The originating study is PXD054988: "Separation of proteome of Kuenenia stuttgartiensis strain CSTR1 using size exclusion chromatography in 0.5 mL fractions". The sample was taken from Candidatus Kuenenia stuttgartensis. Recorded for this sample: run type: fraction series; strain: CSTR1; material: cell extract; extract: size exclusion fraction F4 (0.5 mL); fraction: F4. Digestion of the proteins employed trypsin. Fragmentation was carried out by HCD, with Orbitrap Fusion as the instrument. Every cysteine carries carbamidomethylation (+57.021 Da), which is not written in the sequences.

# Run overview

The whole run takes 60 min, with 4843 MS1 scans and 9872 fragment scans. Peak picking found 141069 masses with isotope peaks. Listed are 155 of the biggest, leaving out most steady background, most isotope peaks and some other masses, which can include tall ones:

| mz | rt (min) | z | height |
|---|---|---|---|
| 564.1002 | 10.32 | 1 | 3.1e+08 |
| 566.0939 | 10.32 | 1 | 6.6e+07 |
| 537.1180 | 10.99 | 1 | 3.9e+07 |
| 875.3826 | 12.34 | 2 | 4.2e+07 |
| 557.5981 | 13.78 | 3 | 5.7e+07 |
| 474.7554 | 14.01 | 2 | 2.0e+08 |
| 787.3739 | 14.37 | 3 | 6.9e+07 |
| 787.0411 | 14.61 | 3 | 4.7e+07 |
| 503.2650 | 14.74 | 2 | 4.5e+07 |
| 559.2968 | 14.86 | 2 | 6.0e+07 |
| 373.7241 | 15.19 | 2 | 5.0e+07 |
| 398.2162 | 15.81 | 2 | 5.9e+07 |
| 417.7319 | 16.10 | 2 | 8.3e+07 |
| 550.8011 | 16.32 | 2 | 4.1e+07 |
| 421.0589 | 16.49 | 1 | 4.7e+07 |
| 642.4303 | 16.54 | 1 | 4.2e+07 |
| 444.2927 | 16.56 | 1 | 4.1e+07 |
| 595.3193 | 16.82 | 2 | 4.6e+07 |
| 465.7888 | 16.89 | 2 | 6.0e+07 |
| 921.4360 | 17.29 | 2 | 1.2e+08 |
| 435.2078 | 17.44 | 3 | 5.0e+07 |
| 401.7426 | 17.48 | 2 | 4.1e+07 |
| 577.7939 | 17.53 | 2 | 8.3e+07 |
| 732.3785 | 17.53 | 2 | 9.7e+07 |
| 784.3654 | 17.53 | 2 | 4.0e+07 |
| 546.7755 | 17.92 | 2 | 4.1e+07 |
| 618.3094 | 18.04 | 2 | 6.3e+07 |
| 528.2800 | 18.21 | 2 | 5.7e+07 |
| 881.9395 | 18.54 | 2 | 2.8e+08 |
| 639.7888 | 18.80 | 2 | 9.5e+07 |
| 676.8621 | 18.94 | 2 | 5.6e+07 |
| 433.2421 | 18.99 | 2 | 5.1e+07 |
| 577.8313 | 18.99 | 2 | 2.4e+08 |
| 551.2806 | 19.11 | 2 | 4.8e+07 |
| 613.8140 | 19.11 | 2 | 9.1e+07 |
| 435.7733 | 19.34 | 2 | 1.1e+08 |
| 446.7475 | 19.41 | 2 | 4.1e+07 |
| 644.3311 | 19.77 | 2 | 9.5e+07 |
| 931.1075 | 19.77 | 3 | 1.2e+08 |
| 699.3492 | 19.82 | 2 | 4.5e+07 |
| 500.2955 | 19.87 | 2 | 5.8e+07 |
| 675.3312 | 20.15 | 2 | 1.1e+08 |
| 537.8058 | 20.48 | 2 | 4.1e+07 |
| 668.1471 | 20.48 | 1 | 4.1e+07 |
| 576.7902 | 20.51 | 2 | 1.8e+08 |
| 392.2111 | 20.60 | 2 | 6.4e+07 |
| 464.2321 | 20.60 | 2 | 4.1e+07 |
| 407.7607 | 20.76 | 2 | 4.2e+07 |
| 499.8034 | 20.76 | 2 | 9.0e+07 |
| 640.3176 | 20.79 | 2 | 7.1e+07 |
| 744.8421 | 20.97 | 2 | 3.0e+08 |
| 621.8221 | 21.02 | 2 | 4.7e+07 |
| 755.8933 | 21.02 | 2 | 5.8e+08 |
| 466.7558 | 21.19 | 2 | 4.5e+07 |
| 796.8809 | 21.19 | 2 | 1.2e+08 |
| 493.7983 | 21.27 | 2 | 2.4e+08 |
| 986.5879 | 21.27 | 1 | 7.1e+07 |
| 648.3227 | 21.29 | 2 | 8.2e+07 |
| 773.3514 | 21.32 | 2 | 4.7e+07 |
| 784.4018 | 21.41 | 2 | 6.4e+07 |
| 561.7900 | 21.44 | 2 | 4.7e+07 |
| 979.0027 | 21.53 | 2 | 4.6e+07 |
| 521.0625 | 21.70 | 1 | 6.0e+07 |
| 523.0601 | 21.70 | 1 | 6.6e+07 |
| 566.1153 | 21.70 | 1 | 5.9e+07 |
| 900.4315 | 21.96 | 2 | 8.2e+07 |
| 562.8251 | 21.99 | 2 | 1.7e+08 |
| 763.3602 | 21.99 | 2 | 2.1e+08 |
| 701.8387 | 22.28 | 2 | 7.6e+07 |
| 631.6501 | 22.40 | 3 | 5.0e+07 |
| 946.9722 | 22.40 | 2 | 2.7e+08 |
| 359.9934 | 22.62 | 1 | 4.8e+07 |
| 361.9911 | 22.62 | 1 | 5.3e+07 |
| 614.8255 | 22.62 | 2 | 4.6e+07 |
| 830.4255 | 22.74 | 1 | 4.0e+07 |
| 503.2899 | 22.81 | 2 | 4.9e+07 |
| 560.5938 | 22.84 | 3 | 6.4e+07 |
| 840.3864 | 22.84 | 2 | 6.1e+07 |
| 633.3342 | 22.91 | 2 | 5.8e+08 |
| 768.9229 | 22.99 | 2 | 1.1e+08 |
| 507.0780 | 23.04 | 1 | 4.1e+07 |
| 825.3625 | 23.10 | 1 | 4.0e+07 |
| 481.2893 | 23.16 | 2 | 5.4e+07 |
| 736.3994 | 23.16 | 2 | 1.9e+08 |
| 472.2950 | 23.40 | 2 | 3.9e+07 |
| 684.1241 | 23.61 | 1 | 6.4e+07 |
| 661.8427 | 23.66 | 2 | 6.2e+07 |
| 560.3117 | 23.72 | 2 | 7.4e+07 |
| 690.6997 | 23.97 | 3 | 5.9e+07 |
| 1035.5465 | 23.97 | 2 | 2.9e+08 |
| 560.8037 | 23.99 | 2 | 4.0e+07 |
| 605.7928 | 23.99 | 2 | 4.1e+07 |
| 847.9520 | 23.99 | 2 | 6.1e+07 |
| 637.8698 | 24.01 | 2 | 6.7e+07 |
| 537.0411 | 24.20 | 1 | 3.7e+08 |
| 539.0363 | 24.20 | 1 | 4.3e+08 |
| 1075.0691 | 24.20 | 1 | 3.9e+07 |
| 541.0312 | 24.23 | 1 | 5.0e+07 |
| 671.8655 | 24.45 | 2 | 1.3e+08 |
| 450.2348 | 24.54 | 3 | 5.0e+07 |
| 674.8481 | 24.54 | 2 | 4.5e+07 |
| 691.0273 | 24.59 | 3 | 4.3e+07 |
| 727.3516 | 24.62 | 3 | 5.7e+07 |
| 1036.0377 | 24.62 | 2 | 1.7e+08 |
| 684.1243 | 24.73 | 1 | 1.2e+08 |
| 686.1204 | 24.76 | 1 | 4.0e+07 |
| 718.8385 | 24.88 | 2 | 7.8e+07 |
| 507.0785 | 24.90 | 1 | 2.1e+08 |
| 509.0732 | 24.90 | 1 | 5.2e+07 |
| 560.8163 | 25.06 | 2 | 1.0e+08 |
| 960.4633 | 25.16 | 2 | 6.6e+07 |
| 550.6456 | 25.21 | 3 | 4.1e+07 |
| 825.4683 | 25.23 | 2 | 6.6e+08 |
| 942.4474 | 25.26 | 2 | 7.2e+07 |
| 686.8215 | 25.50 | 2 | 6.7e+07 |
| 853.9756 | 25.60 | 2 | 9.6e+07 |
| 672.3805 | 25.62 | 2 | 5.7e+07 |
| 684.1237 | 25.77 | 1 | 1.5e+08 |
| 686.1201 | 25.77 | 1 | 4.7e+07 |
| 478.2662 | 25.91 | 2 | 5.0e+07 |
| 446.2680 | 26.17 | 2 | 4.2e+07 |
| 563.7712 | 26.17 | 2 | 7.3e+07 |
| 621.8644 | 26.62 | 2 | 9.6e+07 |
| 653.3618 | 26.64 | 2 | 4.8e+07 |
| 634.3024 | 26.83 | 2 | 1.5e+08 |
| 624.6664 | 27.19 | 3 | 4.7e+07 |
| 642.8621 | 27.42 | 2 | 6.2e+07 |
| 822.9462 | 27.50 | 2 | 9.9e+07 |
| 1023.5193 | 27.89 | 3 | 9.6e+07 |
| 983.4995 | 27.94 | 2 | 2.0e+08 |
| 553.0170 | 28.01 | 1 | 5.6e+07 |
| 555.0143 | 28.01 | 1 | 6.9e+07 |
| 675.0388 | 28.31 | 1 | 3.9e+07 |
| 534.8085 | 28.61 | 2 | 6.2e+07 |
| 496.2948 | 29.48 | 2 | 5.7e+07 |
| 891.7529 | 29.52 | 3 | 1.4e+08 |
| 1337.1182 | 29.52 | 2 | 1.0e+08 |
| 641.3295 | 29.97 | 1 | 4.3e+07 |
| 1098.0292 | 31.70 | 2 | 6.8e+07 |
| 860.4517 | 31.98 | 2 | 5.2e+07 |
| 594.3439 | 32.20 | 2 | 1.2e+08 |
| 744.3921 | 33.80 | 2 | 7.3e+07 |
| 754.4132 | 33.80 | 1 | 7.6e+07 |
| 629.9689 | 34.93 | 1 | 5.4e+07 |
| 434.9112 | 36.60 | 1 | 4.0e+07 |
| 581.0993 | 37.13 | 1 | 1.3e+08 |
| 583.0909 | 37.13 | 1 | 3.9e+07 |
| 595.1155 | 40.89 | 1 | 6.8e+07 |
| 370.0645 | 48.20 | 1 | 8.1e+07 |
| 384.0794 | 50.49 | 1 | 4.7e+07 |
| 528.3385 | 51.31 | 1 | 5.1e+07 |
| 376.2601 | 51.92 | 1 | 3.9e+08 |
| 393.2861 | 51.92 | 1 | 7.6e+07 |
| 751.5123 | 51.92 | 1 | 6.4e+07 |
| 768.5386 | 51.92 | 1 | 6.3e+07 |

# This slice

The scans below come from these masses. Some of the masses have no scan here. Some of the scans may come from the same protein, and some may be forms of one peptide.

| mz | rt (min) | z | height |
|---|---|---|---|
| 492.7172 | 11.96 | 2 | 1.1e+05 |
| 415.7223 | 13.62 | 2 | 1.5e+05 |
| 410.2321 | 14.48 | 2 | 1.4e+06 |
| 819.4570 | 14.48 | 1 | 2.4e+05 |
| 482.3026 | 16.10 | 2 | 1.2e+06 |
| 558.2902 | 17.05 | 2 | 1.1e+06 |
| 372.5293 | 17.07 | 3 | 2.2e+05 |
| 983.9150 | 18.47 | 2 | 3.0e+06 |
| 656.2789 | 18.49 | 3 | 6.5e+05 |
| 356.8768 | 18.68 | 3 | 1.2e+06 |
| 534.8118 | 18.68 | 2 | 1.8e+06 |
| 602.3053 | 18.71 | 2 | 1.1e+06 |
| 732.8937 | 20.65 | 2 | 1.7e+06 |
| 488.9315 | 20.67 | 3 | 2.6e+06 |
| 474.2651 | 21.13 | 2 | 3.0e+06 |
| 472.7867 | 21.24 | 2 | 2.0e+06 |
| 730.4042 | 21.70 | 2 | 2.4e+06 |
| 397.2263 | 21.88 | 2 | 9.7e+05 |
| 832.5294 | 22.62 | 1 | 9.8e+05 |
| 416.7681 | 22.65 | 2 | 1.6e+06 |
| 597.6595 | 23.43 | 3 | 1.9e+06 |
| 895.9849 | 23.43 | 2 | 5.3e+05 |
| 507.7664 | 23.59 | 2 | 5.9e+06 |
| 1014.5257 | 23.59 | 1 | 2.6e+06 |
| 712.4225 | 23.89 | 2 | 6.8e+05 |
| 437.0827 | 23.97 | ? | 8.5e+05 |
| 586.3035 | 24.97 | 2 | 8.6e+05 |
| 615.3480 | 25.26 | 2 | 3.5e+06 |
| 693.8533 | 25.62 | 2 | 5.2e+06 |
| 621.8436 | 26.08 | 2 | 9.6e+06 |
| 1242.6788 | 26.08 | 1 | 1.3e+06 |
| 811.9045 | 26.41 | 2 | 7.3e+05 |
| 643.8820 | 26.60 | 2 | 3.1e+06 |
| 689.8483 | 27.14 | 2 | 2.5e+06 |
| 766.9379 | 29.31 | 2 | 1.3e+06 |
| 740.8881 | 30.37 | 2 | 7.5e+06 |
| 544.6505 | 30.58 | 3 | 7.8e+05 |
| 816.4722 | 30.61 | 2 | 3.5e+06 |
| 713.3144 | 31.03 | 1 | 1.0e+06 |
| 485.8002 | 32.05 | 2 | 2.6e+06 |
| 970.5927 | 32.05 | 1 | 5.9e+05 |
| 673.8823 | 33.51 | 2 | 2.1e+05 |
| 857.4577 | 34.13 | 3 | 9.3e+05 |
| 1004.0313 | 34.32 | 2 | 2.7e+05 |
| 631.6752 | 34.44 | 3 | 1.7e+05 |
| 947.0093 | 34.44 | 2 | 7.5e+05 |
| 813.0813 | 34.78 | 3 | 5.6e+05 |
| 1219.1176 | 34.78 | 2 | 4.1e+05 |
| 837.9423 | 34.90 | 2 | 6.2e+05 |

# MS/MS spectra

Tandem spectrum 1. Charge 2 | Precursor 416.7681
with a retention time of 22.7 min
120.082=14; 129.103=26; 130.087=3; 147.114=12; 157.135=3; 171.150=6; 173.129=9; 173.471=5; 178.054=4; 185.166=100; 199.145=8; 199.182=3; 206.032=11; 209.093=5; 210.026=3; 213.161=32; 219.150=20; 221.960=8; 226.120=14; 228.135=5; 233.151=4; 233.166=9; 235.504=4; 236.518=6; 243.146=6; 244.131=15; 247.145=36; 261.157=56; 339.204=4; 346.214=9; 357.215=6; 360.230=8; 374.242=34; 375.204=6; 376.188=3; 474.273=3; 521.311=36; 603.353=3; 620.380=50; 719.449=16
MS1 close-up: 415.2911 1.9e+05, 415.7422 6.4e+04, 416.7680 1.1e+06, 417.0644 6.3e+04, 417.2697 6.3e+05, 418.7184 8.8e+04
ID: IVVFLNK (very high)
Matched peaks: y1 = 147.11; y2 = 261.16; y3 = 374.24; y4 = 521.31; y5 = 620.38; y6 = 719.45; y6 2+ = 360.23; b2 = 213.16; y1-H2O = 129.10; y1-NH3 = 130.09; y2-H2O = 243.15; y2-NH3 = 244.13; y3-NH3 = 357.22; y5-NH3 = 603.35; a2 = 185.17; int VV-CO = 171.15; int VV = 199.15; int VF-CO = 219.15; int LN = 228.14; int VF = 247.15; int VVF = 346.21; int FLN = 375.20; int VFLN = 474.27; imm. F = 120.08

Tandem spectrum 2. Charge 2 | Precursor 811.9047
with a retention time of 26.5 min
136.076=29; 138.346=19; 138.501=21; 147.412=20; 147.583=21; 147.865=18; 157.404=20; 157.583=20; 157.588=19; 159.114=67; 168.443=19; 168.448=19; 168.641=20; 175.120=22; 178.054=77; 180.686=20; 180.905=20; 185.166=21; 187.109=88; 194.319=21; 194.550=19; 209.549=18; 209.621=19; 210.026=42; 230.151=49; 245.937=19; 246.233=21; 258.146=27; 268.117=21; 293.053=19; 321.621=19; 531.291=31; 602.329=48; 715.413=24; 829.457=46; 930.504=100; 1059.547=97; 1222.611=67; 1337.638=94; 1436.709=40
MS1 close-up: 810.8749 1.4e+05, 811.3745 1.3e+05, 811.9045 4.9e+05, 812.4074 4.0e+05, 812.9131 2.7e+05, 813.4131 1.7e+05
ID: SVVDYETNLANLER (very high)
Matched peaks: y1 = 175.12; y4 = 531.29; y5 = 602.33; y6 = 715.41; y7 = 829.46; y8 = 930.50; y9 = 1059.55; y10 = 1222.61; y11 = 1337.64; y12 = 1436.71; b2 = 187.11; a2 = 159.11; imm. Y = 136.08

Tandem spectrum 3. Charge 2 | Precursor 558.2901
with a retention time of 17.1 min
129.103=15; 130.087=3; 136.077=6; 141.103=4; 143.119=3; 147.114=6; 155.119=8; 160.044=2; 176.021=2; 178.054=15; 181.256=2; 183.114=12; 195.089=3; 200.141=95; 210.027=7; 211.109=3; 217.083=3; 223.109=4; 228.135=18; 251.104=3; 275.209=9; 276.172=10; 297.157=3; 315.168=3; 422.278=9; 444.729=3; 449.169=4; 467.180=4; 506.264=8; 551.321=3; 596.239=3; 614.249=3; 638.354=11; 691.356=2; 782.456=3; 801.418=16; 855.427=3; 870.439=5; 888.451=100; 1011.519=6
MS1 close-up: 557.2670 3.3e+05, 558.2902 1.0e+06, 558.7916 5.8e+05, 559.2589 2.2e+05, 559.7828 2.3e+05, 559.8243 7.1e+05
ID: NISYSEFKK (very high)
Matched peaks: y1 = 147.11; y2 = 275.21; y3 = 422.28; y4 = 551.32; y5 = 638.35; y6 = 801.42; y7 = 888.45; y7 2+ = 444.73; b2 = 228.14; b3 = 315.17; y1-H2O = 129.10; y1-NH3 = 130.09; y7-H2O = 870.44; b2-NH3 = 211.11; b3-H2O = 297.16; a2 = 200.14; int SE = 217.08; int SY-CO = 223.11; int SY = 251.10; int FK = 276.17; int SYSE = 467.18; imm. Y = 136.08

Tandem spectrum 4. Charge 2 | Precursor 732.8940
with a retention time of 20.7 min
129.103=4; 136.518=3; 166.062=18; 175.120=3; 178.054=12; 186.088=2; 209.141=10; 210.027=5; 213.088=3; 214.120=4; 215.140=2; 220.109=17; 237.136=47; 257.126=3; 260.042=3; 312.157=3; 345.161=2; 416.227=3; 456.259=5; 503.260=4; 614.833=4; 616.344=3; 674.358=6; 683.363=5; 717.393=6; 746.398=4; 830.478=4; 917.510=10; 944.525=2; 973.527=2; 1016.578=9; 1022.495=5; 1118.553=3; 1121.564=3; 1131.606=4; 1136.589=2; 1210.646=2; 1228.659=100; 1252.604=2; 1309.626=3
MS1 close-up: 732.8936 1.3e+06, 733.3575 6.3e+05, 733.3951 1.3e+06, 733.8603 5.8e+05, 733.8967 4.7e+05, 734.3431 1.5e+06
ID: VHPDVSLTISPGSR (very high)
Matched peaks: y1 = 175.12; y4 = 416.23; y5 = 503.26; y6 = 616.34; y7 = 717.39; y8 = 830.48; y9 = 917.51; y10 = 1016.58; y11 = 1131.61; y12 = 1228.66; y12 2+ = 614.83; y13 2+ = 683.36; b2 = 237.14; y12-H2O = 1210.65; y13-H2O 2+ = 674.36; b9-H2O = 944.53; a2 = 209.14; int PD = 213.09; int LT = 215.14; int PDV = 312.16

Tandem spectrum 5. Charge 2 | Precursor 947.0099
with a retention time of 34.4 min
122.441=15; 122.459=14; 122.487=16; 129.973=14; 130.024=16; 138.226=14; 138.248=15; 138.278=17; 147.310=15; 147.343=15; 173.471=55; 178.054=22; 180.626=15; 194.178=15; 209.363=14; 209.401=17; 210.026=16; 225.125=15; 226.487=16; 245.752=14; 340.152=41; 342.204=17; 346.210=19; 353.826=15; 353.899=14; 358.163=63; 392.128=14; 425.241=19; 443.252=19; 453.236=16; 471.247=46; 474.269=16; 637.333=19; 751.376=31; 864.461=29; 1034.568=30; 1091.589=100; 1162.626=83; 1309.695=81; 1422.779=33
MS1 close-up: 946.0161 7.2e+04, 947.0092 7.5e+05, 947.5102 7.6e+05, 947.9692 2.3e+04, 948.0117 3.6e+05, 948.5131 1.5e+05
ID: EIDILFAGGLLNYQAQK (very high)
Matched peaks: y3 = 346.21; y4 = 474.27; y5 = 637.33; y6 = 751.38; y7 = 864.46; y9 = 1034.57; y10 = 1091.59; y11 = 1162.63; y12 = 1309.70; y13 = 1422.78; b3 = 358.16; b4 = 471.25; b2-H2O = 225.13; b3-H2O = 340.15; b4-H2O = 453.24; a4 = 443.25; int IDI = 342.20

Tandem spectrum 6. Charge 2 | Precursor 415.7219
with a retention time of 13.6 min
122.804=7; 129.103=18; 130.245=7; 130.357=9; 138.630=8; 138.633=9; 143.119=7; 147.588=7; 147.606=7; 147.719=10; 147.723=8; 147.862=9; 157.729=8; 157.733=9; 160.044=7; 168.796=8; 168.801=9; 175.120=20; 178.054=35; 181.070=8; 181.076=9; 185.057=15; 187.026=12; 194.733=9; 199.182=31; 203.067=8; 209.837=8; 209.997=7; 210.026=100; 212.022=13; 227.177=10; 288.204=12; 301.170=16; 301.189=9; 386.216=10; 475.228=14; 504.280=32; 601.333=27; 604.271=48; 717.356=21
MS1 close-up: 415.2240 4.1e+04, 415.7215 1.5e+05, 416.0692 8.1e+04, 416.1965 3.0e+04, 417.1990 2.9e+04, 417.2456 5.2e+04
ID: LLENGER (high)
Matched peaks: y1 = 175.12; y4 = 475.23; y5 = 604.27; y6 = 717.36; b2 = 227.18; a2 = 199.18

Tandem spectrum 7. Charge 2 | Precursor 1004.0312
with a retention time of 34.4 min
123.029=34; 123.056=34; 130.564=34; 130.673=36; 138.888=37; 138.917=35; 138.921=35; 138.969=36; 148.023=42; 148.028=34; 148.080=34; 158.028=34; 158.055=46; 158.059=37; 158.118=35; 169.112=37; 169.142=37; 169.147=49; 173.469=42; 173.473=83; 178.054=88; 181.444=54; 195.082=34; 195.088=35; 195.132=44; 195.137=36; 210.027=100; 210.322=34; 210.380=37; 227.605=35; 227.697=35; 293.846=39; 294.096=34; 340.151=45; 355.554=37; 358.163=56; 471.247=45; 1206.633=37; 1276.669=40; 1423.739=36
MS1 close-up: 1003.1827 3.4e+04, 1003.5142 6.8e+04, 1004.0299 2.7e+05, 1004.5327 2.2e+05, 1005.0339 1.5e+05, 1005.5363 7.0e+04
Against scan 5, this peptide measures about 114.04 Da heavier. Recurring here: scan 5's b3 and b4. Moved by the same mass: that scan's y11 to 1276.67 (y12 here), y12 to 1423.74 (y13 here).
ID: EIDILFAGGLLNYQAQKN (low)
Matched peaks: y12 = 1276.67; y13 = 1423.74; b3 = 358.16; b4 = 471.25; b3-H2O = 340.15

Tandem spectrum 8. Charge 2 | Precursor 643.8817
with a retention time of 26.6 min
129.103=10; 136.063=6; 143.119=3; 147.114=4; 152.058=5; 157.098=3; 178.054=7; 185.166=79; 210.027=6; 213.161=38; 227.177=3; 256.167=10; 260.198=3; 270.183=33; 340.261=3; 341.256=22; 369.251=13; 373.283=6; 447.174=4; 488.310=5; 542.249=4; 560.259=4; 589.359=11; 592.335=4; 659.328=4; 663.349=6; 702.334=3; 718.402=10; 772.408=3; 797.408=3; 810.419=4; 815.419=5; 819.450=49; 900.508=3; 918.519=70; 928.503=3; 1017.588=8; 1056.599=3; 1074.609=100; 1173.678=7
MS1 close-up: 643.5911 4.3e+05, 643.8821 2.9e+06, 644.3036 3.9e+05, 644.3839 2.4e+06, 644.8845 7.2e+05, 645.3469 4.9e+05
ID: LVGVVTETDLLK (very high)
Matched peaks: y1 = 147.11; y2 = 260.20; y3 = 373.28; y4 = 488.31; y5 = 589.36; y6 = 718.40; y7 = 819.45; y8 = 918.52; y9 = 1017.59; y10 = 1074.61; y11 = 1173.68; b2 = 213.16; b3 = 270.18; b4 = 369.25; y1-H2O = 129.10; y8-H2O = 900.51; y10-H2O = 1056.60; a2 = 185.17; a4 = 341.26; int VG = 157.10; int LL = 227.18; int VGV = 256.17; int TETD = 447.17

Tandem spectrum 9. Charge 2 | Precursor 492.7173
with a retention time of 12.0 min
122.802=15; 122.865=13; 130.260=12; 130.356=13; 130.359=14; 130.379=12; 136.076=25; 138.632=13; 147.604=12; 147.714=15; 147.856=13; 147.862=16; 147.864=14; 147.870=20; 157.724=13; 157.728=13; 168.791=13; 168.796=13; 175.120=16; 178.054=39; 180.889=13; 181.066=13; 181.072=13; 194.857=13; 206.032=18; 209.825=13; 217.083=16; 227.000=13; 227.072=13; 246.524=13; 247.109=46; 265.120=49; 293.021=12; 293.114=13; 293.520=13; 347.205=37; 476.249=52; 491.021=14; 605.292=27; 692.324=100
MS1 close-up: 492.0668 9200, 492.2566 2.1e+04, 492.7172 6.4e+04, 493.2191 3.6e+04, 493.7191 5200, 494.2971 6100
ID: EYSEETAR (very high)
Matched peaks: y1 = 175.12; y3 = 347.21; y4 = 476.25; y5 = 605.29; y6 = 692.32; b2 = 293.11; a2 = 265.12; imm. Y = 136.08

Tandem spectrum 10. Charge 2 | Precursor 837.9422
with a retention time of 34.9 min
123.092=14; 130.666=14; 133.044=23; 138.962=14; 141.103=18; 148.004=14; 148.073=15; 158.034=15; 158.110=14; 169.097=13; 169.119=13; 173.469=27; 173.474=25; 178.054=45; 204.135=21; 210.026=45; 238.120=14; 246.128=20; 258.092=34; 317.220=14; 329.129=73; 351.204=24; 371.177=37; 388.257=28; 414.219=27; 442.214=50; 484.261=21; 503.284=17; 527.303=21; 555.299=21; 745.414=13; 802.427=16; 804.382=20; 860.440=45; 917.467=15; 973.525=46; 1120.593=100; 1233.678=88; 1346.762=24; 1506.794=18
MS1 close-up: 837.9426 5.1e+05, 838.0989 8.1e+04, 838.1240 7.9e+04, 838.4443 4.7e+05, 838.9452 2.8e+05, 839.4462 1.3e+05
ID: APCIIFIDELDALGK (very high)
Matched peaks: y2 = 204.14; y3 = 317.22; y4 = 388.26; y5 = 503.28; y7 = 745.41; y8 = 860.44; y9 = 973.53; y10 = 1120.59; y11 = 1233.68; y12 = 1346.76; y13 = 1506.79; y14 2+ = 802.43; b2 = 169.10; b3 = 329.13; b4 = 442.21; b5 = 555.30; a2 = 141.10; a4 = 414.22; a5 = 527.30; int PC = 258.09; int PCI = 371.18; int PCII = 484.26; imm. C(cam) = 133.04

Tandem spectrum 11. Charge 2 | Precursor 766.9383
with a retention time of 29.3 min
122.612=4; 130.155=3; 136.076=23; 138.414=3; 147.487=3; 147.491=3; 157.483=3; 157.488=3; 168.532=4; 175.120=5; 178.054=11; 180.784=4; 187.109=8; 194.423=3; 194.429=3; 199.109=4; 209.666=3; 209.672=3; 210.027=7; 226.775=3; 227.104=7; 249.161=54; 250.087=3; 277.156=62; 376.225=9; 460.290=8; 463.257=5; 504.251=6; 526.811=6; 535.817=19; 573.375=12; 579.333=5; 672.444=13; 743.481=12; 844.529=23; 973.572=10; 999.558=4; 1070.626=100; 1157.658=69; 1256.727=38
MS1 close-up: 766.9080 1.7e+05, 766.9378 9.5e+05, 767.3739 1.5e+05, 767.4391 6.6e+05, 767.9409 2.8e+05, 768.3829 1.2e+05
ID: YLVSPETAVITAIR (very high)
Matched peaks: y1 = 175.12; y4 = 460.29; y5 = 573.38; y6 = 672.44; y7 = 743.48; y8 = 844.53; y9 = 973.57; y10 = 1070.63; y10 2+ = 535.82; y11 = 1157.66; y11 2+ = 579.33; y12 = 1256.73; b2 = 277.16; b3 = 376.23; b4 = 463.26; y10-H2O 2+ = 526.81; a2 = 249.16; int VS = 187.11; int PE-CO = 199.11; int PE = 227.10; imm. Y = 136.08

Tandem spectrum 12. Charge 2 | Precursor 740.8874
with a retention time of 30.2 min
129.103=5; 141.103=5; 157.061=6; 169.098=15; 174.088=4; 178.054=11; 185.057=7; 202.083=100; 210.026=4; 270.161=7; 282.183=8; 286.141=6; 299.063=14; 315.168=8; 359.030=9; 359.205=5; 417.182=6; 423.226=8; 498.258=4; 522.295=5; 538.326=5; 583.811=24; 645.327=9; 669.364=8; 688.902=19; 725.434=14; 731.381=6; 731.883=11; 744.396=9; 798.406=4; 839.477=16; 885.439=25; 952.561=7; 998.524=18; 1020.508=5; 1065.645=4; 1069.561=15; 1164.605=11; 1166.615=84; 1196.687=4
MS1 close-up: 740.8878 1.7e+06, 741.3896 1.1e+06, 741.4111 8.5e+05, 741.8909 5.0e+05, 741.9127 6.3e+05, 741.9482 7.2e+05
ID: SNIPAISEFVFEK (very high)
Matched peaks: y3 = 423.23; y4 = 522.30; y5 = 669.36; y6 = 798.41; y7 = 885.44; y8 = 998.52; y9 = 1069.56; y10 = 1166.62; y10 2+ = 583.81; b2 = 202.08; b3 = 315.17; y1-H2O = 129.10; b2-NH3 = 185.06; a2 = 174.09; precursor-H2O 2+ = 731.88; int PA-CO = 141.10; int PA = 169.10; int IPA = 282.18; int PAISE = 498.26; int PAISEF = 645.33

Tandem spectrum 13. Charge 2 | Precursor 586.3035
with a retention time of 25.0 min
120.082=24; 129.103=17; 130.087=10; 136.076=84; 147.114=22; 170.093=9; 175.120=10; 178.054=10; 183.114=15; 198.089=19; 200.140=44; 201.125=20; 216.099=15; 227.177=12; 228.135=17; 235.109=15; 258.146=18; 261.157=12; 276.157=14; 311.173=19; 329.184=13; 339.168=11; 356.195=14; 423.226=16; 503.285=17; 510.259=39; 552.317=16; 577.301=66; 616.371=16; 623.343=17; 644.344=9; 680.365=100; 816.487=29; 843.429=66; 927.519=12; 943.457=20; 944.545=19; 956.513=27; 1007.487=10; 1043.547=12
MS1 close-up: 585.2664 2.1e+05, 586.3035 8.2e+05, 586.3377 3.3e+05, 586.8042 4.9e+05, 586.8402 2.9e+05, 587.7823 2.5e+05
ID: QSLYGLSFEK (very high)
Matched peaks: y1 = 147.11; y2 = 276.16; y3 = 423.23; y4 = 510.26; y5 = 623.34; y6 = 680.37; y7 = 843.43; y8 = 956.51; y9 = 1043.55; b2 = 216.10; b3 = 329.18; y1-H2O = 129.10; y1-NH3 = 130.09; y2-H2O = 258.15; b2-H2O = 198.09; b3-H2O = 311.17; b6-H2O = 644.34; b9-H2O = 1007.49; precursor-H2O 2+ = 577.30; int SL-H2O = 183.11; int SL = 201.13; int SF = 235.11; imm. F = 120.08; imm. Y = 136.08

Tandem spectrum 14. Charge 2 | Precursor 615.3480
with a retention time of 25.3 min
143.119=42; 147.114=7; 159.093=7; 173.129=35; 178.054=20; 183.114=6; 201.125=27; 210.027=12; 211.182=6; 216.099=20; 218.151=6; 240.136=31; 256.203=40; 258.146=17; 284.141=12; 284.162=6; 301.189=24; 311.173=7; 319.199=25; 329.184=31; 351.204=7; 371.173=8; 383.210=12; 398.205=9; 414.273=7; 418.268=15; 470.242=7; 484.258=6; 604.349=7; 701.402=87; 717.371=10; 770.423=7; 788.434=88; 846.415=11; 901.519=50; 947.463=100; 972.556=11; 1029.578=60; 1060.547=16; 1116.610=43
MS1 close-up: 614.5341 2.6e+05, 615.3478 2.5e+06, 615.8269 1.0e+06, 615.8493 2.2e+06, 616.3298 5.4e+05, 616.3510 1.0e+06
ID: LSGALSPWVTAK (very high)
Matched peaks: y1 = 147.11; y2 = 218.15; y3 = 319.20; y4 = 418.27; y5 = 604.35; y6 = 701.40; y6 2+ = 351.20; y7 = 788.43; y8 = 901.52; y9 = 972.56; y10 = 1029.58; y11 = 1116.61; b2 = 201.13; b3 = 258.15; b4 = 329.18; y3-H2O = 301.19; y7-H2O = 770.42; b2-H2O = 183.11; b3-H2O = 240.14; b4-H2O = 311.17; a2 = 173.13; int SGA = 216.10; int PW = 284.14; int SPW = 371.17; int PWV = 383.21; int SPWV = 470.24; int LSPW = 484.26; imm. W = 159.09

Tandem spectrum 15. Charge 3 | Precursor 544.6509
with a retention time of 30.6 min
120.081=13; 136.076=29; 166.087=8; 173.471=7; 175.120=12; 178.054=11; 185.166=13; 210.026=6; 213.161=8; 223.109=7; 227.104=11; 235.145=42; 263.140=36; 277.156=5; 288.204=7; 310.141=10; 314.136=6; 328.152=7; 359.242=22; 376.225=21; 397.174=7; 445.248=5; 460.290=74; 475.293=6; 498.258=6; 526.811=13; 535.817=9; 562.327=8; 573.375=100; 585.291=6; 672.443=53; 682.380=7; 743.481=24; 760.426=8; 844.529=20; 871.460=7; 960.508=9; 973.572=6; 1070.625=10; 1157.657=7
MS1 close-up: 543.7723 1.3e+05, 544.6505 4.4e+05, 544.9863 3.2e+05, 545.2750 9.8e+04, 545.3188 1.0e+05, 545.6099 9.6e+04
Against scan 11, the neutral mass is about 99.07 Da heavier. Recurring here: scan 11's y5, y6, y7, y8, y9, y10, y10 2+ and y11. Shifted by that mass: scan 11's b2 to 376.23 (b3 here), b3 to 475.29 (b4 here), b4 to 562.33 (b5 here).
ID: VYLVSPETAVITAIR (very high)
Matched peaks: y1 = 175.12; y2 = 288.20; y3 = 359.24; y4 = 460.29; y5 = 573.38; y6 = 672.44; y7 = 743.48; y8 = 844.53; y9 = 973.57; y10 = 1070.63; y10 2+ = 535.82; y11 = 1157.66; b2 = 263.14; b3 = 376.23; b4 = 475.29; b5 = 562.33; b9 = 960.51; y10-H2O 2+ = 526.81; b8-H2O = 871.46; a2 = 235.15; int LV-CO = 185.17; int LV = 213.16; int PE = 227.10; int YL = 277.16; int PET-H2O = 310.14; int SPE = 314.14; int PET = 328.15; int PETAV = 498.26; imm. Y = 136.08

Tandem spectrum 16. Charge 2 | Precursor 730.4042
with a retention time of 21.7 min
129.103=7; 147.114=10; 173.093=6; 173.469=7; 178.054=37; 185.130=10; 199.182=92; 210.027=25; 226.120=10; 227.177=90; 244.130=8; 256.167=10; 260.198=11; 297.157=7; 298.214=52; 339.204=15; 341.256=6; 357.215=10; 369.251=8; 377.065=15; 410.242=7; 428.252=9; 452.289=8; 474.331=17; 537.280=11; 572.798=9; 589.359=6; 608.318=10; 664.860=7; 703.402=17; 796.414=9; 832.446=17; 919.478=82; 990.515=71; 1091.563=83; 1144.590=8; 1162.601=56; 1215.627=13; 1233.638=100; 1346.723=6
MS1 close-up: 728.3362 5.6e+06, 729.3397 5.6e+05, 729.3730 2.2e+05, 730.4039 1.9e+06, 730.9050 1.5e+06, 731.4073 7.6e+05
ID: ILAATASENDTIIK (very high)
Matched peaks: y1 = 147.11; y2 = 260.20; y4 = 474.33; y5 = 589.36; y6 = 703.40; y7 = 832.45; y8 = 919.48; y9 = 990.52; y10 = 1091.56; y11 = 1162.60; y12 = 1233.64; y13 = 1346.72; b2 = 227.18; b3 = 298.21; b4 = 369.25; y1-H2O = 129.10; y10-H2O 2+ = 537.28; y11-H2O = 1144.59; y11-H2O 2+ = 572.80; y12-H2O = 1215.63; y12-H2O 2+ = 608.32; y13-H2O 2+ = 664.86; b5-H2O = 452.29; a2 = 199.18; a4 = 341.26; int AT = 173.09; int LA = 185.13; int AAT-H2O = 226.12; int AAT = 244.13; int LAA = 256.17; int LAAT = 357.22

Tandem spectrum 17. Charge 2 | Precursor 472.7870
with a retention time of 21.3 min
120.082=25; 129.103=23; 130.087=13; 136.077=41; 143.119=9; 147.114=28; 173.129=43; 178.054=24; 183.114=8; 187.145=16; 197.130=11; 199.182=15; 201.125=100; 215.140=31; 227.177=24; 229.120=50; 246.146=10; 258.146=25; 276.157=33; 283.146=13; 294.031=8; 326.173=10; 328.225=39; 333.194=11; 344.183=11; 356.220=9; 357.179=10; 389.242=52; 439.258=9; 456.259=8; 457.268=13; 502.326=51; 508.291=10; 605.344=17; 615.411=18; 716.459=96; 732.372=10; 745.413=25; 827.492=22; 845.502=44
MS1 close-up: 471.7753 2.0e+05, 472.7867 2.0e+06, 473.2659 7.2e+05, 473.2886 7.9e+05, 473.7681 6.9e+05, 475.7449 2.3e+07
ID: VETILLEK (very high)
Matched peaks: y1 = 147.11; y2 = 276.16; y3 = 389.24; y4 = 502.33; y5 = 615.41; y6 = 716.46; y7 = 845.50; b2 = 229.12; y1-H2O = 129.10; y1-NH3 = 130.09; y2-H2O = 258.15; y7-H2O = 827.49; a2 = 201.13; int TI-CO = 187.15; int TI-H2O = 197.13; int IL-CO = 199.18; int TI = 215.14; int IL = 227.18; int ETI-H2O = 326.17; int TIL = 328.23; int ETI = 344.18; int LLE = 356.22; int ETIL = 457.27

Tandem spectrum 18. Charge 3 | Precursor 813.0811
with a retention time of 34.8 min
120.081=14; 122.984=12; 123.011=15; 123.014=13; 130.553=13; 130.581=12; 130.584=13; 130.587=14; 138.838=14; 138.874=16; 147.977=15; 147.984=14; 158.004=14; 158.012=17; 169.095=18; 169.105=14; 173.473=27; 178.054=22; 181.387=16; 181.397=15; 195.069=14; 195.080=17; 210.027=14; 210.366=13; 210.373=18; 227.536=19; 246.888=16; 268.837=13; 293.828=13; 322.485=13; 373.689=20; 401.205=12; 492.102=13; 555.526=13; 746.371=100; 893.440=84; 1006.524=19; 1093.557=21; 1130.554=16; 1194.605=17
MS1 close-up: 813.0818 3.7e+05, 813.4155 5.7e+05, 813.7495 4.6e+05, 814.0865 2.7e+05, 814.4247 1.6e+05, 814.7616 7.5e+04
ID: ATITNMGAELGALTSIFPSDAQTK (high)
Matched peaks: y7 = 746.37; y7 2+ = 373.69; y8 = 893.44; y9 = 1006.52; y10 = 1093.56; y11 = 1194.61; b12 = 1130.55; imm. F = 120.08

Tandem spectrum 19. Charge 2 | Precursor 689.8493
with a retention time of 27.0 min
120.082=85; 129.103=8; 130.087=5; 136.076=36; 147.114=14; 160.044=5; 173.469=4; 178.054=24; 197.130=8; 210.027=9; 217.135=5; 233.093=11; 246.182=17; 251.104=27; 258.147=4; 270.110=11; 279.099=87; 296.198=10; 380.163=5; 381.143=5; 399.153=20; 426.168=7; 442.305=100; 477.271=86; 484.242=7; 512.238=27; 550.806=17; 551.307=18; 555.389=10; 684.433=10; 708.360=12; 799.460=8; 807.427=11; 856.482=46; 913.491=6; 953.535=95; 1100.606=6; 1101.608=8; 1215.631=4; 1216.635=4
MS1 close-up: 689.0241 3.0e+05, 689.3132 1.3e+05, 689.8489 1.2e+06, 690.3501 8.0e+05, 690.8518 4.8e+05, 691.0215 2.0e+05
ID: YDFPGDEIPVVK (very high)
Matched peaks: y1 = 147.11; y2 = 246.18; y4 = 442.31; y5 = 555.39; y6 = 684.43; y7 = 799.46; y8 = 856.48; y9 = 953.54; y9 2+ = 477.27; y10 = 1100.61; y10 2+ = 550.81; y11 = 1215.63; b2 = 279.10; b3 = 426.17; y1-H2O = 129.10; y1-NH3 = 130.09; a2 = 251.10; int PV = 197.13; int PGD = 270.11; int PVV = 296.20; int PGDE = 399.15; int PGDEI = 512.24; imm. F = 120.08; imm. Y = 136.08; y10 2+ isotope = 551.31; y10 isotope = 1101.61; y11 isotope = 1216.64

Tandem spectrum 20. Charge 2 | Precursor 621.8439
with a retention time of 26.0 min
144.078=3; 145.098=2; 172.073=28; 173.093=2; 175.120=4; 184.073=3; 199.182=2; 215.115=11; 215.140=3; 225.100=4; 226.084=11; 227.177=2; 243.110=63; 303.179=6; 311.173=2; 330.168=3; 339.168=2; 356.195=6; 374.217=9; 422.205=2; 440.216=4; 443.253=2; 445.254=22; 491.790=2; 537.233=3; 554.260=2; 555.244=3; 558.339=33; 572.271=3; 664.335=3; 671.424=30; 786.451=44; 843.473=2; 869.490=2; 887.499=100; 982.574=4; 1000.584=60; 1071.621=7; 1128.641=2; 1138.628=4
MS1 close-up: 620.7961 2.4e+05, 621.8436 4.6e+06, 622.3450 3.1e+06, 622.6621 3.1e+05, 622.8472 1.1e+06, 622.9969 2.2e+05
ID: NGALTDIIAAGAR (very high)
Matched peaks: y1 = 175.12; y3 = 303.18; y4 = 374.22; y5 = 445.25; y6 = 558.34; y7 = 671.42; y8 = 786.45; y9 = 887.50; y10 = 1000.58; y11 = 1071.62; y12 = 1128.64; b2 = 172.07; b3 = 243.11; b4 = 356.20; b6 = 572.27; y10-H2O = 982.57; y10-H2O 2+ = 491.79; b3-H2O = 225.10; b3-NH3 = 226.08; b4-NH3 = 339.17; b5-NH3 = 440.22; b6-H2O = 554.26; b6-NH3 = 555.24; a2 = 144.08; a3 = 215.12; int II-CO = 199.18; int LT = 215.14; int II = 227.18; int LTD = 330.17; int LTDI = 443.25

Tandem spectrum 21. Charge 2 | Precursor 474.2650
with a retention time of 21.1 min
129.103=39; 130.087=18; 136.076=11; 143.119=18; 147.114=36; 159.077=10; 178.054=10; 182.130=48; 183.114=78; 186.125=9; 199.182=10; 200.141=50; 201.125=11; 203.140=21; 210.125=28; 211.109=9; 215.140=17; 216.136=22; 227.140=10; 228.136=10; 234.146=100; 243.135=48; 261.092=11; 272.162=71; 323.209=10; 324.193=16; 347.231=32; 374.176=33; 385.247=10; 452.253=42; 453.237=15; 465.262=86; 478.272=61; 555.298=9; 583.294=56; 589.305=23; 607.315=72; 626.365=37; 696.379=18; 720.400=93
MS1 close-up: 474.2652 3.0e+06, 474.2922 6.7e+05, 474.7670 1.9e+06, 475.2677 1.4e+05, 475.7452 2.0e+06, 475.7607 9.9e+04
ID: QVLEMISK (very high)
Matched peaks: y1 = 147.11; y2 = 234.15; y3 = 347.23; y4 = 478.27; y5 = 607.32; y6 = 720.40; b2 = 228.14; y1-H2O = 129.10; y1-NH3 = 130.09; y2-H2O = 216.14; y5-H2O = 589.31; b2-H2O = 210.13; b2-NH3 = 211.11; b3-H2O = 323.21; b3-NH3 = 324.19; b4-H2O = 452.25; b4-NH3 = 453.24; b5-H2O = 583.29; b6-H2O = 696.38; a2 = 200.14; precursor-H2O 2+ = 465.26; int IS-H2O = 183.11; int IS = 201.13; int LE-CO = 215.14; int LE = 243.14; int EM = 261.09; int LEM = 374.18

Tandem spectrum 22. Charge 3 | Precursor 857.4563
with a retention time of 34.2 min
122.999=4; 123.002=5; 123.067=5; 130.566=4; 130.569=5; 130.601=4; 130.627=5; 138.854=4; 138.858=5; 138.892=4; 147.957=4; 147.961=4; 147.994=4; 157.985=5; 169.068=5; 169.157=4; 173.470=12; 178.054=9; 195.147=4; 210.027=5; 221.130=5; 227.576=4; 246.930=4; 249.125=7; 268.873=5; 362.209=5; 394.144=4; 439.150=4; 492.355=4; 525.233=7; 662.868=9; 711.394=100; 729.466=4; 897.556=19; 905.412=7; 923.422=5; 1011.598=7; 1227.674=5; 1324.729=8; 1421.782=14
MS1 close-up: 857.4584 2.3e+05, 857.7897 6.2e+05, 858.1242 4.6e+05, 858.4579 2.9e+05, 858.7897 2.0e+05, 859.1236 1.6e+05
ID: TFLIDDSMIIPPSENPAQVTIIR (high)
Matched peaks: y6 = 729.47; y8 = 897.56; y9 = 1011.60; y11 = 1227.67; y12 = 1324.73; y12 2+ = 662.87; y13 = 1421.78; y13 2+ = 711.39; b2 = 249.13; b3 = 362.21; b8 = 923.42; b8-H2O = 905.41; a2 = 221.13; int PPSEN = 525.23

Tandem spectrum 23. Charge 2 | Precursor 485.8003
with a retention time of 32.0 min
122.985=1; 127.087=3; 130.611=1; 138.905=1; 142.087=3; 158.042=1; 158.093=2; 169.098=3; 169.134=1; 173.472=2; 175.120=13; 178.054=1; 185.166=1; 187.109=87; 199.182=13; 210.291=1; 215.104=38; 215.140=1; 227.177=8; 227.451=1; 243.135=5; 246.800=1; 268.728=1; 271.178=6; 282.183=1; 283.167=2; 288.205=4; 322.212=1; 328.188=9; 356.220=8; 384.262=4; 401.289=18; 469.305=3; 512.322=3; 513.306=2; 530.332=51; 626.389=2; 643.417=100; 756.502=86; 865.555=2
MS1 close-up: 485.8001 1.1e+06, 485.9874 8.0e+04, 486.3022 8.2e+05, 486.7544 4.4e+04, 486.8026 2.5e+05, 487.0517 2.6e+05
ID: DVILELLR (very high)
Matched peaks: y1 = 175.12; y2 = 288.21; y3 = 401.29; y4 = 530.33; y5 = 643.42; y5 2+ = 322.21; y6 = 756.50; b2 = 215.10; b3 = 328.19; y1-NH3 = 158.09; y2-NH3 = 271.18; y3-NH3 = 384.26; y4-H2O = 512.32; y4-NH3 = 513.31; y5-NH3 = 626.39; a2 = 187.11; int IL-CO = 199.18; int LE-CO = 215.14; int IL = 227.18; int LE = 243.14; int ILE = 356.22; int ILEL = 469.31

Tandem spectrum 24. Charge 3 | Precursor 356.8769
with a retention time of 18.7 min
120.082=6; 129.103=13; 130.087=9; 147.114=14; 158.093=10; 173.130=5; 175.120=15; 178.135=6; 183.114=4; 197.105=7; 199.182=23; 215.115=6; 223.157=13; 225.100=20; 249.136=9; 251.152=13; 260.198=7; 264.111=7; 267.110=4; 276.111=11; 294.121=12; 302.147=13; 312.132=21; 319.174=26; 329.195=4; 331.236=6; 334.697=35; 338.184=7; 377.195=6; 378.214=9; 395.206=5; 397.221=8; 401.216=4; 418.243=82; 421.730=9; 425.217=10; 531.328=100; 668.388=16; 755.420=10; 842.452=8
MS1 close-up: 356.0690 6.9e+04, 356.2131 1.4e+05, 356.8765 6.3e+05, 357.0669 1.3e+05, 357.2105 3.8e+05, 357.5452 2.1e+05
ID: ILSSHLVSGR (very high)
Matched peaks: y1 = 175.12; y3 = 319.17; y4 = 418.24; y5 = 531.33; y6 = 668.39; y6 2+ = 334.70; y7 = 755.42; y7 2+ = 378.21; y8 = 842.45; y8 2+ = 421.73; y1-NH3 = 158.09; y2-NH3 = 215.12; y3-NH3 = 302.15; y4-NH3 = 401.22; a2 = 199.18; int SH-CO = 197.11; int HL-CO = 223.16; int SH = 225.10; int HL = 251.15; int SSH-H2O = 294.12; int SSH = 312.13; int SHL = 338.18; int LSSH = 425.22

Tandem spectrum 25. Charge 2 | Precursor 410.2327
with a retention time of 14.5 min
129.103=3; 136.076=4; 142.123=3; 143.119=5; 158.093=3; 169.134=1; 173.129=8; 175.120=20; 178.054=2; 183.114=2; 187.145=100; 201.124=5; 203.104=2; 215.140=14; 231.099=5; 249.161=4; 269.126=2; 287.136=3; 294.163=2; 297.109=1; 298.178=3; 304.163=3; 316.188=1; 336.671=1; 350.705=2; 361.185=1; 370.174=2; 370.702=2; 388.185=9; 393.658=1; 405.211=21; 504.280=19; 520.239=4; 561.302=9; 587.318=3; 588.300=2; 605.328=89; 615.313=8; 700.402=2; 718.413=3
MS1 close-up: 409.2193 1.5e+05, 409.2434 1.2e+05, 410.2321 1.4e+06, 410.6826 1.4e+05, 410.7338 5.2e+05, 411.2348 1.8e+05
ID: TLTVTER (very high)
Matched peaks: y1 = 175.12; y2 = 304.16; y3 = 405.21; y4 = 504.28; y5 = 605.33; y6 = 718.41; b2 = 215.14; b3 = 316.19; y1-NH3 = 158.09; y2-NH3 = 287.14; y3-NH3 = 388.19; y5-H2O = 587.32; y5-NH3 = 588.30; y5-H2O 2+ = 294.16; y6-H2O = 700.40; y6-H2O 2+ = 350.71; b3-H2O = 298.18; a2 = 187.15; int TV-CO = 173.13; int TV-H2O = 183.11; int TV = 201.12; int TE-CO = 203.10; int TE = 231.10

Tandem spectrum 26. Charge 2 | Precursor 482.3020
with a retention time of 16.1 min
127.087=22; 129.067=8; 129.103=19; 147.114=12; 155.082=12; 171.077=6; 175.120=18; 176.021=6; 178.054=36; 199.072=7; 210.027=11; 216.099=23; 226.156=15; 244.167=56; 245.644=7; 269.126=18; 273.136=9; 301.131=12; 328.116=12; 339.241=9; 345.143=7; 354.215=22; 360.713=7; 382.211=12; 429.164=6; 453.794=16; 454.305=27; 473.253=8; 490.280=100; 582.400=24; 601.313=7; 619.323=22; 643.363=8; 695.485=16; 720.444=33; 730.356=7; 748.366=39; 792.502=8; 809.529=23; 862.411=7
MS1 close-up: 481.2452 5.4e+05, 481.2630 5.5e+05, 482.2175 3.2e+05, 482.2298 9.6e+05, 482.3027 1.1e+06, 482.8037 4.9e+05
ID: GPNIKPLPK (very high)
Matched peaks: y1 = 147.11; y2 = 244.17; y4 = 454.31; y5 = 582.40; y6 = 695.49; y7 = 809.53; y8 2+ = 453.79; b2 = 155.08; b3 = 269.13; b4 = 382.21; b7 = 720.44; y1-H2O = 129.10; y2-H2O = 226.16; y3-H2O = 339.24; y7-NH3 = 792.50; a2 = 127.09; a4 = 354.22

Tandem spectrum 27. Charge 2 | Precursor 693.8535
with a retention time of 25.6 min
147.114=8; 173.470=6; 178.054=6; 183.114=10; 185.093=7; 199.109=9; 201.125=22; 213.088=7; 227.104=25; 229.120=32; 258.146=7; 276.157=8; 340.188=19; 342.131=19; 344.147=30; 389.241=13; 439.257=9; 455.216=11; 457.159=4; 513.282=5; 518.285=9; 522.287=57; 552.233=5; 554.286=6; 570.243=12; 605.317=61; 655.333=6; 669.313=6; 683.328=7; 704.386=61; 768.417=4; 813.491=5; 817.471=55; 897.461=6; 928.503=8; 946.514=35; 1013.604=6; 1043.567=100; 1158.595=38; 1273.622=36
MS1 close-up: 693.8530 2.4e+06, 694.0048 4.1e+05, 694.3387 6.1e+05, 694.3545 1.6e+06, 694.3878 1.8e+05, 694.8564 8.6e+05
ID: IDDPELVSELEK (very high)
Matched peaks: y1 = 147.11; y2 = 276.16; y3 = 389.24; y4 = 518.29; y5 = 605.32; y6 = 704.39; y7 = 817.47; y8 = 946.51; y9 = 1043.57; y9 2+ = 522.29; y10 = 1158.60; y11 = 1273.62; b2 = 229.12; b3 = 344.15; b5 = 570.24; b6 = 683.33; y2-H2O = 258.15; y8-H2O = 928.50; y9-H2O 2+ = 513.28; b5-H2O = 552.23; a2 = 201.13; a6 = 655.33; int DP-CO = 185.09; int PE-CO = 199.11; int DP = 213.09; int PE = 227.10; int PEL = 340.19; int DPE = 342.13; int PELV = 439.26; int DPEL = 455.22; int DDPE = 457.16

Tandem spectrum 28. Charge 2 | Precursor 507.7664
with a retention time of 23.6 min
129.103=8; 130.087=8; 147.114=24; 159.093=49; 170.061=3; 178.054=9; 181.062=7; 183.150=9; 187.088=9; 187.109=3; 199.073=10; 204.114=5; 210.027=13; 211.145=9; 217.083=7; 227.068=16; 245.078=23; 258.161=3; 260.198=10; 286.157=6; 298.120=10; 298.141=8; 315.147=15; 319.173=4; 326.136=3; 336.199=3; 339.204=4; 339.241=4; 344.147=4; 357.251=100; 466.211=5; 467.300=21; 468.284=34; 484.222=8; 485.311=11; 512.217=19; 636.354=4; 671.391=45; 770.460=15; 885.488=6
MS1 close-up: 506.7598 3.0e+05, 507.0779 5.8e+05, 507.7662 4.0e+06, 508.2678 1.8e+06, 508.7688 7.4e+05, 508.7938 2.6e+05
ID: EDVWQPLK (very high)
Matched peaks: y1 = 147.11; y2 = 260.20; y3 = 357.25; y4 = 485.31; y5 = 671.39; y5 2+ = 336.20; y6 = 770.46; y7 = 885.49; b2 = 245.08; b3 = 344.15; y1-H2O = 129.10; y1-NH3 = 130.09; y3-H2O = 339.24; y4-H2O = 467.30; y4-NH3 = 468.28; b2-H2O = 227.07; b3-H2O = 326.14; b4-H2O = 512.22; a2 = 217.08; int PL-CO = 183.15; int PL = 211.15; int VW-CO = 258.16; int VW = 286.16; int WQ = 315.15; int QPL = 339.20; imm. W = 159.09

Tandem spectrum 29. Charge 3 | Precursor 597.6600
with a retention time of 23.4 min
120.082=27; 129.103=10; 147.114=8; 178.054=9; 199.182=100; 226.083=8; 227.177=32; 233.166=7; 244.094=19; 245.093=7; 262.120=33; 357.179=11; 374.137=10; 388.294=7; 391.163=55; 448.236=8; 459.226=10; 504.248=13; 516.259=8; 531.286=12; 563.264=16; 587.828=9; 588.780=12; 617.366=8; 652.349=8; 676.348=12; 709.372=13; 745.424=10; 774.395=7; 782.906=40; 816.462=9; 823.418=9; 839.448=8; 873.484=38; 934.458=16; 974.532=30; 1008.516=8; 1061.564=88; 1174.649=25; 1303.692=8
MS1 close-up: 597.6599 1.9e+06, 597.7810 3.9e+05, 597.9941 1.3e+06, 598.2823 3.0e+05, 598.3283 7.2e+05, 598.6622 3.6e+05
ID: IIFNEISTGAQNDLKK (very high)
Matched peaks: y1 = 147.11; y3 = 388.29; y5 = 617.37; y6 = 745.42; y7 = 816.46; y8 = 873.48; y9 = 974.53; y10 = 1061.56; y10 2+ = 531.29; y11 = 1174.65; y11 2+ = 587.83; y12 = 1303.69; y12 2+ = 652.35; y13 2+ = 709.37; y14 2+ = 782.91; y15 2+ = 839.45; b2 = 227.18; y1-H2O = 129.10; y14-NH3 2+ = 774.40; a2 = 199.18; int NE-H2O = 226.08; int NE = 244.09; int FN = 262.12; int NEI = 357.18; int FNE = 391.16; int IFNE = 504.25; imm. F = 120.08

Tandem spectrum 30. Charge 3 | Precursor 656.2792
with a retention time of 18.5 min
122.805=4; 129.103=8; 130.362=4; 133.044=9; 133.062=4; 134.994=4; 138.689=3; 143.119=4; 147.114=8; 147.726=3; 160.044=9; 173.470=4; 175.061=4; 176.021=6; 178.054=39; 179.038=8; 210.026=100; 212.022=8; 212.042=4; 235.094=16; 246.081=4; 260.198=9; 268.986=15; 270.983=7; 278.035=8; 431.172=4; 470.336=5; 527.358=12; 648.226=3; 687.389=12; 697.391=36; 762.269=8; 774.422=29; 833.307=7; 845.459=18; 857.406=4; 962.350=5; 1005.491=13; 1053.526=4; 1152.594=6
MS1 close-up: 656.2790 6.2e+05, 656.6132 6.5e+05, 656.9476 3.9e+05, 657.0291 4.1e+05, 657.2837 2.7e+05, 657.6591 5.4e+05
ID: AAQCGCGGAECASCGPILK (very high)
Matched peaks: y1 = 147.11; y2 = 260.20; y4 = 470.34; y5 = 527.36; y6 = 687.39; y7 = 774.42; y8 = 845.46; y9 = 1005.49; b4 = 431.17; b6 = 648.23; b8 = 762.27; b9 = 833.31; b10 = 962.35; y1-H2O = 129.10; imm. C(cam) = 133.04

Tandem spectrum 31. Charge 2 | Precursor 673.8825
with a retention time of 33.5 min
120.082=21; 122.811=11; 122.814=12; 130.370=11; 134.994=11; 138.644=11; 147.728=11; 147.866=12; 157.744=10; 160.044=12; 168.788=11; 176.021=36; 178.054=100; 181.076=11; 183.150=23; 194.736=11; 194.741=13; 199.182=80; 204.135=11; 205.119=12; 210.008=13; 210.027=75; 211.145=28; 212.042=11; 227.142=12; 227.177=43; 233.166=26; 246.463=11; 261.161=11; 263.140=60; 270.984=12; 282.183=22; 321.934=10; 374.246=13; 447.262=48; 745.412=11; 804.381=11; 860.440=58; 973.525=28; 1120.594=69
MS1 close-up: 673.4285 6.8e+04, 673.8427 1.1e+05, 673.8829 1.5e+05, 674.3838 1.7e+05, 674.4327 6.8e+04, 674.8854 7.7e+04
Relative to scan 10, this peptide measures about 328.12 Da lighter. Shared peaks include that scan's y2, y7, y8, y9 and y10. Shifted by that mass: that scan's b5 to 227.18 (b2 here).
ID: IIFIDELDALGK (high)
Matched peaks: y2 = 204.14; y7 = 745.41; y8 = 860.44; y9 = 973.53; y10 = 1120.59; b2 = 227.18; b3 = 374.25; a2 = 199.18; imm. F = 120.08

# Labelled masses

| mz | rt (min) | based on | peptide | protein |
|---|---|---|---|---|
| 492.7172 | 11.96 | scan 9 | EYSEETAR | ftsH |
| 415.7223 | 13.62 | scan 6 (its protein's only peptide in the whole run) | LLENGER | cpn10 (rests on one peptide) |
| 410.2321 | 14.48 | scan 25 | TLTVTER | acnA |
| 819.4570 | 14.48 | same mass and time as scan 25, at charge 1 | TLTVTER | acnA |
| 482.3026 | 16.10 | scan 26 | GPNIKPLPK | acnA |
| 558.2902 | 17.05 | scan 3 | NISYSEFKK | ftsH |
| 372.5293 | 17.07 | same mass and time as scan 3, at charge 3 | NISYSEFKK | ftsH |
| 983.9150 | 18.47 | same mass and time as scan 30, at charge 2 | AAQCGCGGAECASCGPILK | tufA |
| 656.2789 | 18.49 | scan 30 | AAQCGCGGAECASCGPILK | tufA |
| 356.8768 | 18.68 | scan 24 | ILSSHLVSGR | acnA |
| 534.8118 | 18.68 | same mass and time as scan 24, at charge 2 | ILSSHLVSGR | acnA |
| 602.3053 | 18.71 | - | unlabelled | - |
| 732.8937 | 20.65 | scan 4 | VHPDVSLTISPGSR | acnA |
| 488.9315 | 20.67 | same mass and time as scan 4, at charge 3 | VHPDVSLTISPGSR | acnA |
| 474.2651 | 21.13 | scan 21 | QVLEMISK | acnA |
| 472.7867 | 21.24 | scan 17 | VETILLEK | ftsH |
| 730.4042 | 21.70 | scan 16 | ILAATASENDTIIK | CBS domain-containing protein (Q1Q1B0) |
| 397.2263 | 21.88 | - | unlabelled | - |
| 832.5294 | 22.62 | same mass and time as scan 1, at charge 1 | IVVFLNK | tufA |
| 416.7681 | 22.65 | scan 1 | IVVFLNK | tufA |
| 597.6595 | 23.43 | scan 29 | IIFNEISTGAQNDLKK | ftsH |
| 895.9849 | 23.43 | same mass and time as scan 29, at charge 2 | IIFNEISTGAQNDLKK | ftsH |
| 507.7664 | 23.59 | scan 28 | EDVWQPLK | acnA |
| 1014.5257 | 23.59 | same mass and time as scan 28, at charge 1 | EDVWQPLK | acnA |
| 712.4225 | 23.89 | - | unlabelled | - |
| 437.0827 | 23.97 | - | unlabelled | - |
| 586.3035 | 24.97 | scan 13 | QSLYGLSFEK | ftsH |
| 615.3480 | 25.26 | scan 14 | LSGALSPWVTAK | acnA |
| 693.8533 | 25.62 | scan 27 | IDDPELVSELEK | ftsH |
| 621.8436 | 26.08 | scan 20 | NGALTDIIAAGAR | acnA |
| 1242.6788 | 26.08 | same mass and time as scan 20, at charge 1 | NGALTDIIAAGAR | acnA |
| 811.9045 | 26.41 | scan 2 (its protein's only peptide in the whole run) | SVVDYETNLANLER | Heavy metal RND efflux outer membrane protein, CzcC family (A0A2C9CAY7) (rests on one peptide) |
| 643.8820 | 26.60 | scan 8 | LVGVVTETDLLK | CBS domain-containing protein (Q1Q1B0) |
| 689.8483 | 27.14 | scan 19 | YDFPGDEIPVVK | tufA |
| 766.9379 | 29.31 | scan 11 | YLVSPETAVITAIR | acnA |
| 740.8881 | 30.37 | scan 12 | SNIPAISEFVFEK | acnA |
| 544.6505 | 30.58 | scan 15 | VYLVSPETAVITAIR | acnA |
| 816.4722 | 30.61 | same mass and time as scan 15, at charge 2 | VYLVSPETAVITAIR | acnA |
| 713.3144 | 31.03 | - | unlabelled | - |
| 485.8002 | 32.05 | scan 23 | DVILELLR | acnA |
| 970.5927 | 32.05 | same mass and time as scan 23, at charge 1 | DVILELLR | acnA |
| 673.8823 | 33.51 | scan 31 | IIFIDELDALGK | ftsH |
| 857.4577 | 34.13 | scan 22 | TFLIDDSMIIPPSENPAQVTIIR | acnA |
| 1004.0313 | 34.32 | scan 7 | EIDILFAGGLLNYQAQKN (uncertain) | acnA, if the peptide is right |
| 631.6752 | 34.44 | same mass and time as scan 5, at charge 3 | EIDILFAGGLLNYQAQK | acnA |
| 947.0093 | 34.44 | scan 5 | EIDILFAGGLLNYQAQK | acnA |
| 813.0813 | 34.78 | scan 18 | ATITNMGAELGALTSIFPSDAQTK | acnA |
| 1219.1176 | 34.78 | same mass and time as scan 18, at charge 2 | ATITNMGAELGALTSIFPSDAQTK | acnA |
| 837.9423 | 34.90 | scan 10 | APCIIFIDELDALGK | ftsH |

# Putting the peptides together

- Scans 1, 19 and 30: 3 peptides of Elongation factor Tu (tufA, Q1Q123, Kuenenia stuttgartiensis). These scans cover residues 131-137, 161-172 and 178-196 of its 400 residues.
- Scans 3, 9, 10, 13, 17, 27, 29 and 31: 8 peptides of ATP-dependent zinc metalloprotease FtsH (ftsH, Q1PZ31, Kuenenia stuttgartiensis). These scans cover residues 42-50, 89-100, 258-272, 493-508, 537-554 and 571-578 of its 620 residues.
- Scans 4, 5, 11, 12, 14, 15, 18, 20, 21, 22, 23, 24, 25, 26 and 28: 15 peptides of Aconitate hydratase A (acnA, Q1Q0V3, Kuenenia stuttgartiensis). These scans cover residues 9-18, 161-180, 201-231, 240-247, 317-351, 392-406, 426-457, 494-506 and 624-640 of its 641 residues. Scan 7 may belong here too.
- Scans 8 and 16: 2 peptides of CBS domain-containing protein (KsCSTR_14440, Q1Q1B0, Kuenenia stuttgartiensis). These scans cover residues 44-55 and 97-110 of its 151 residues.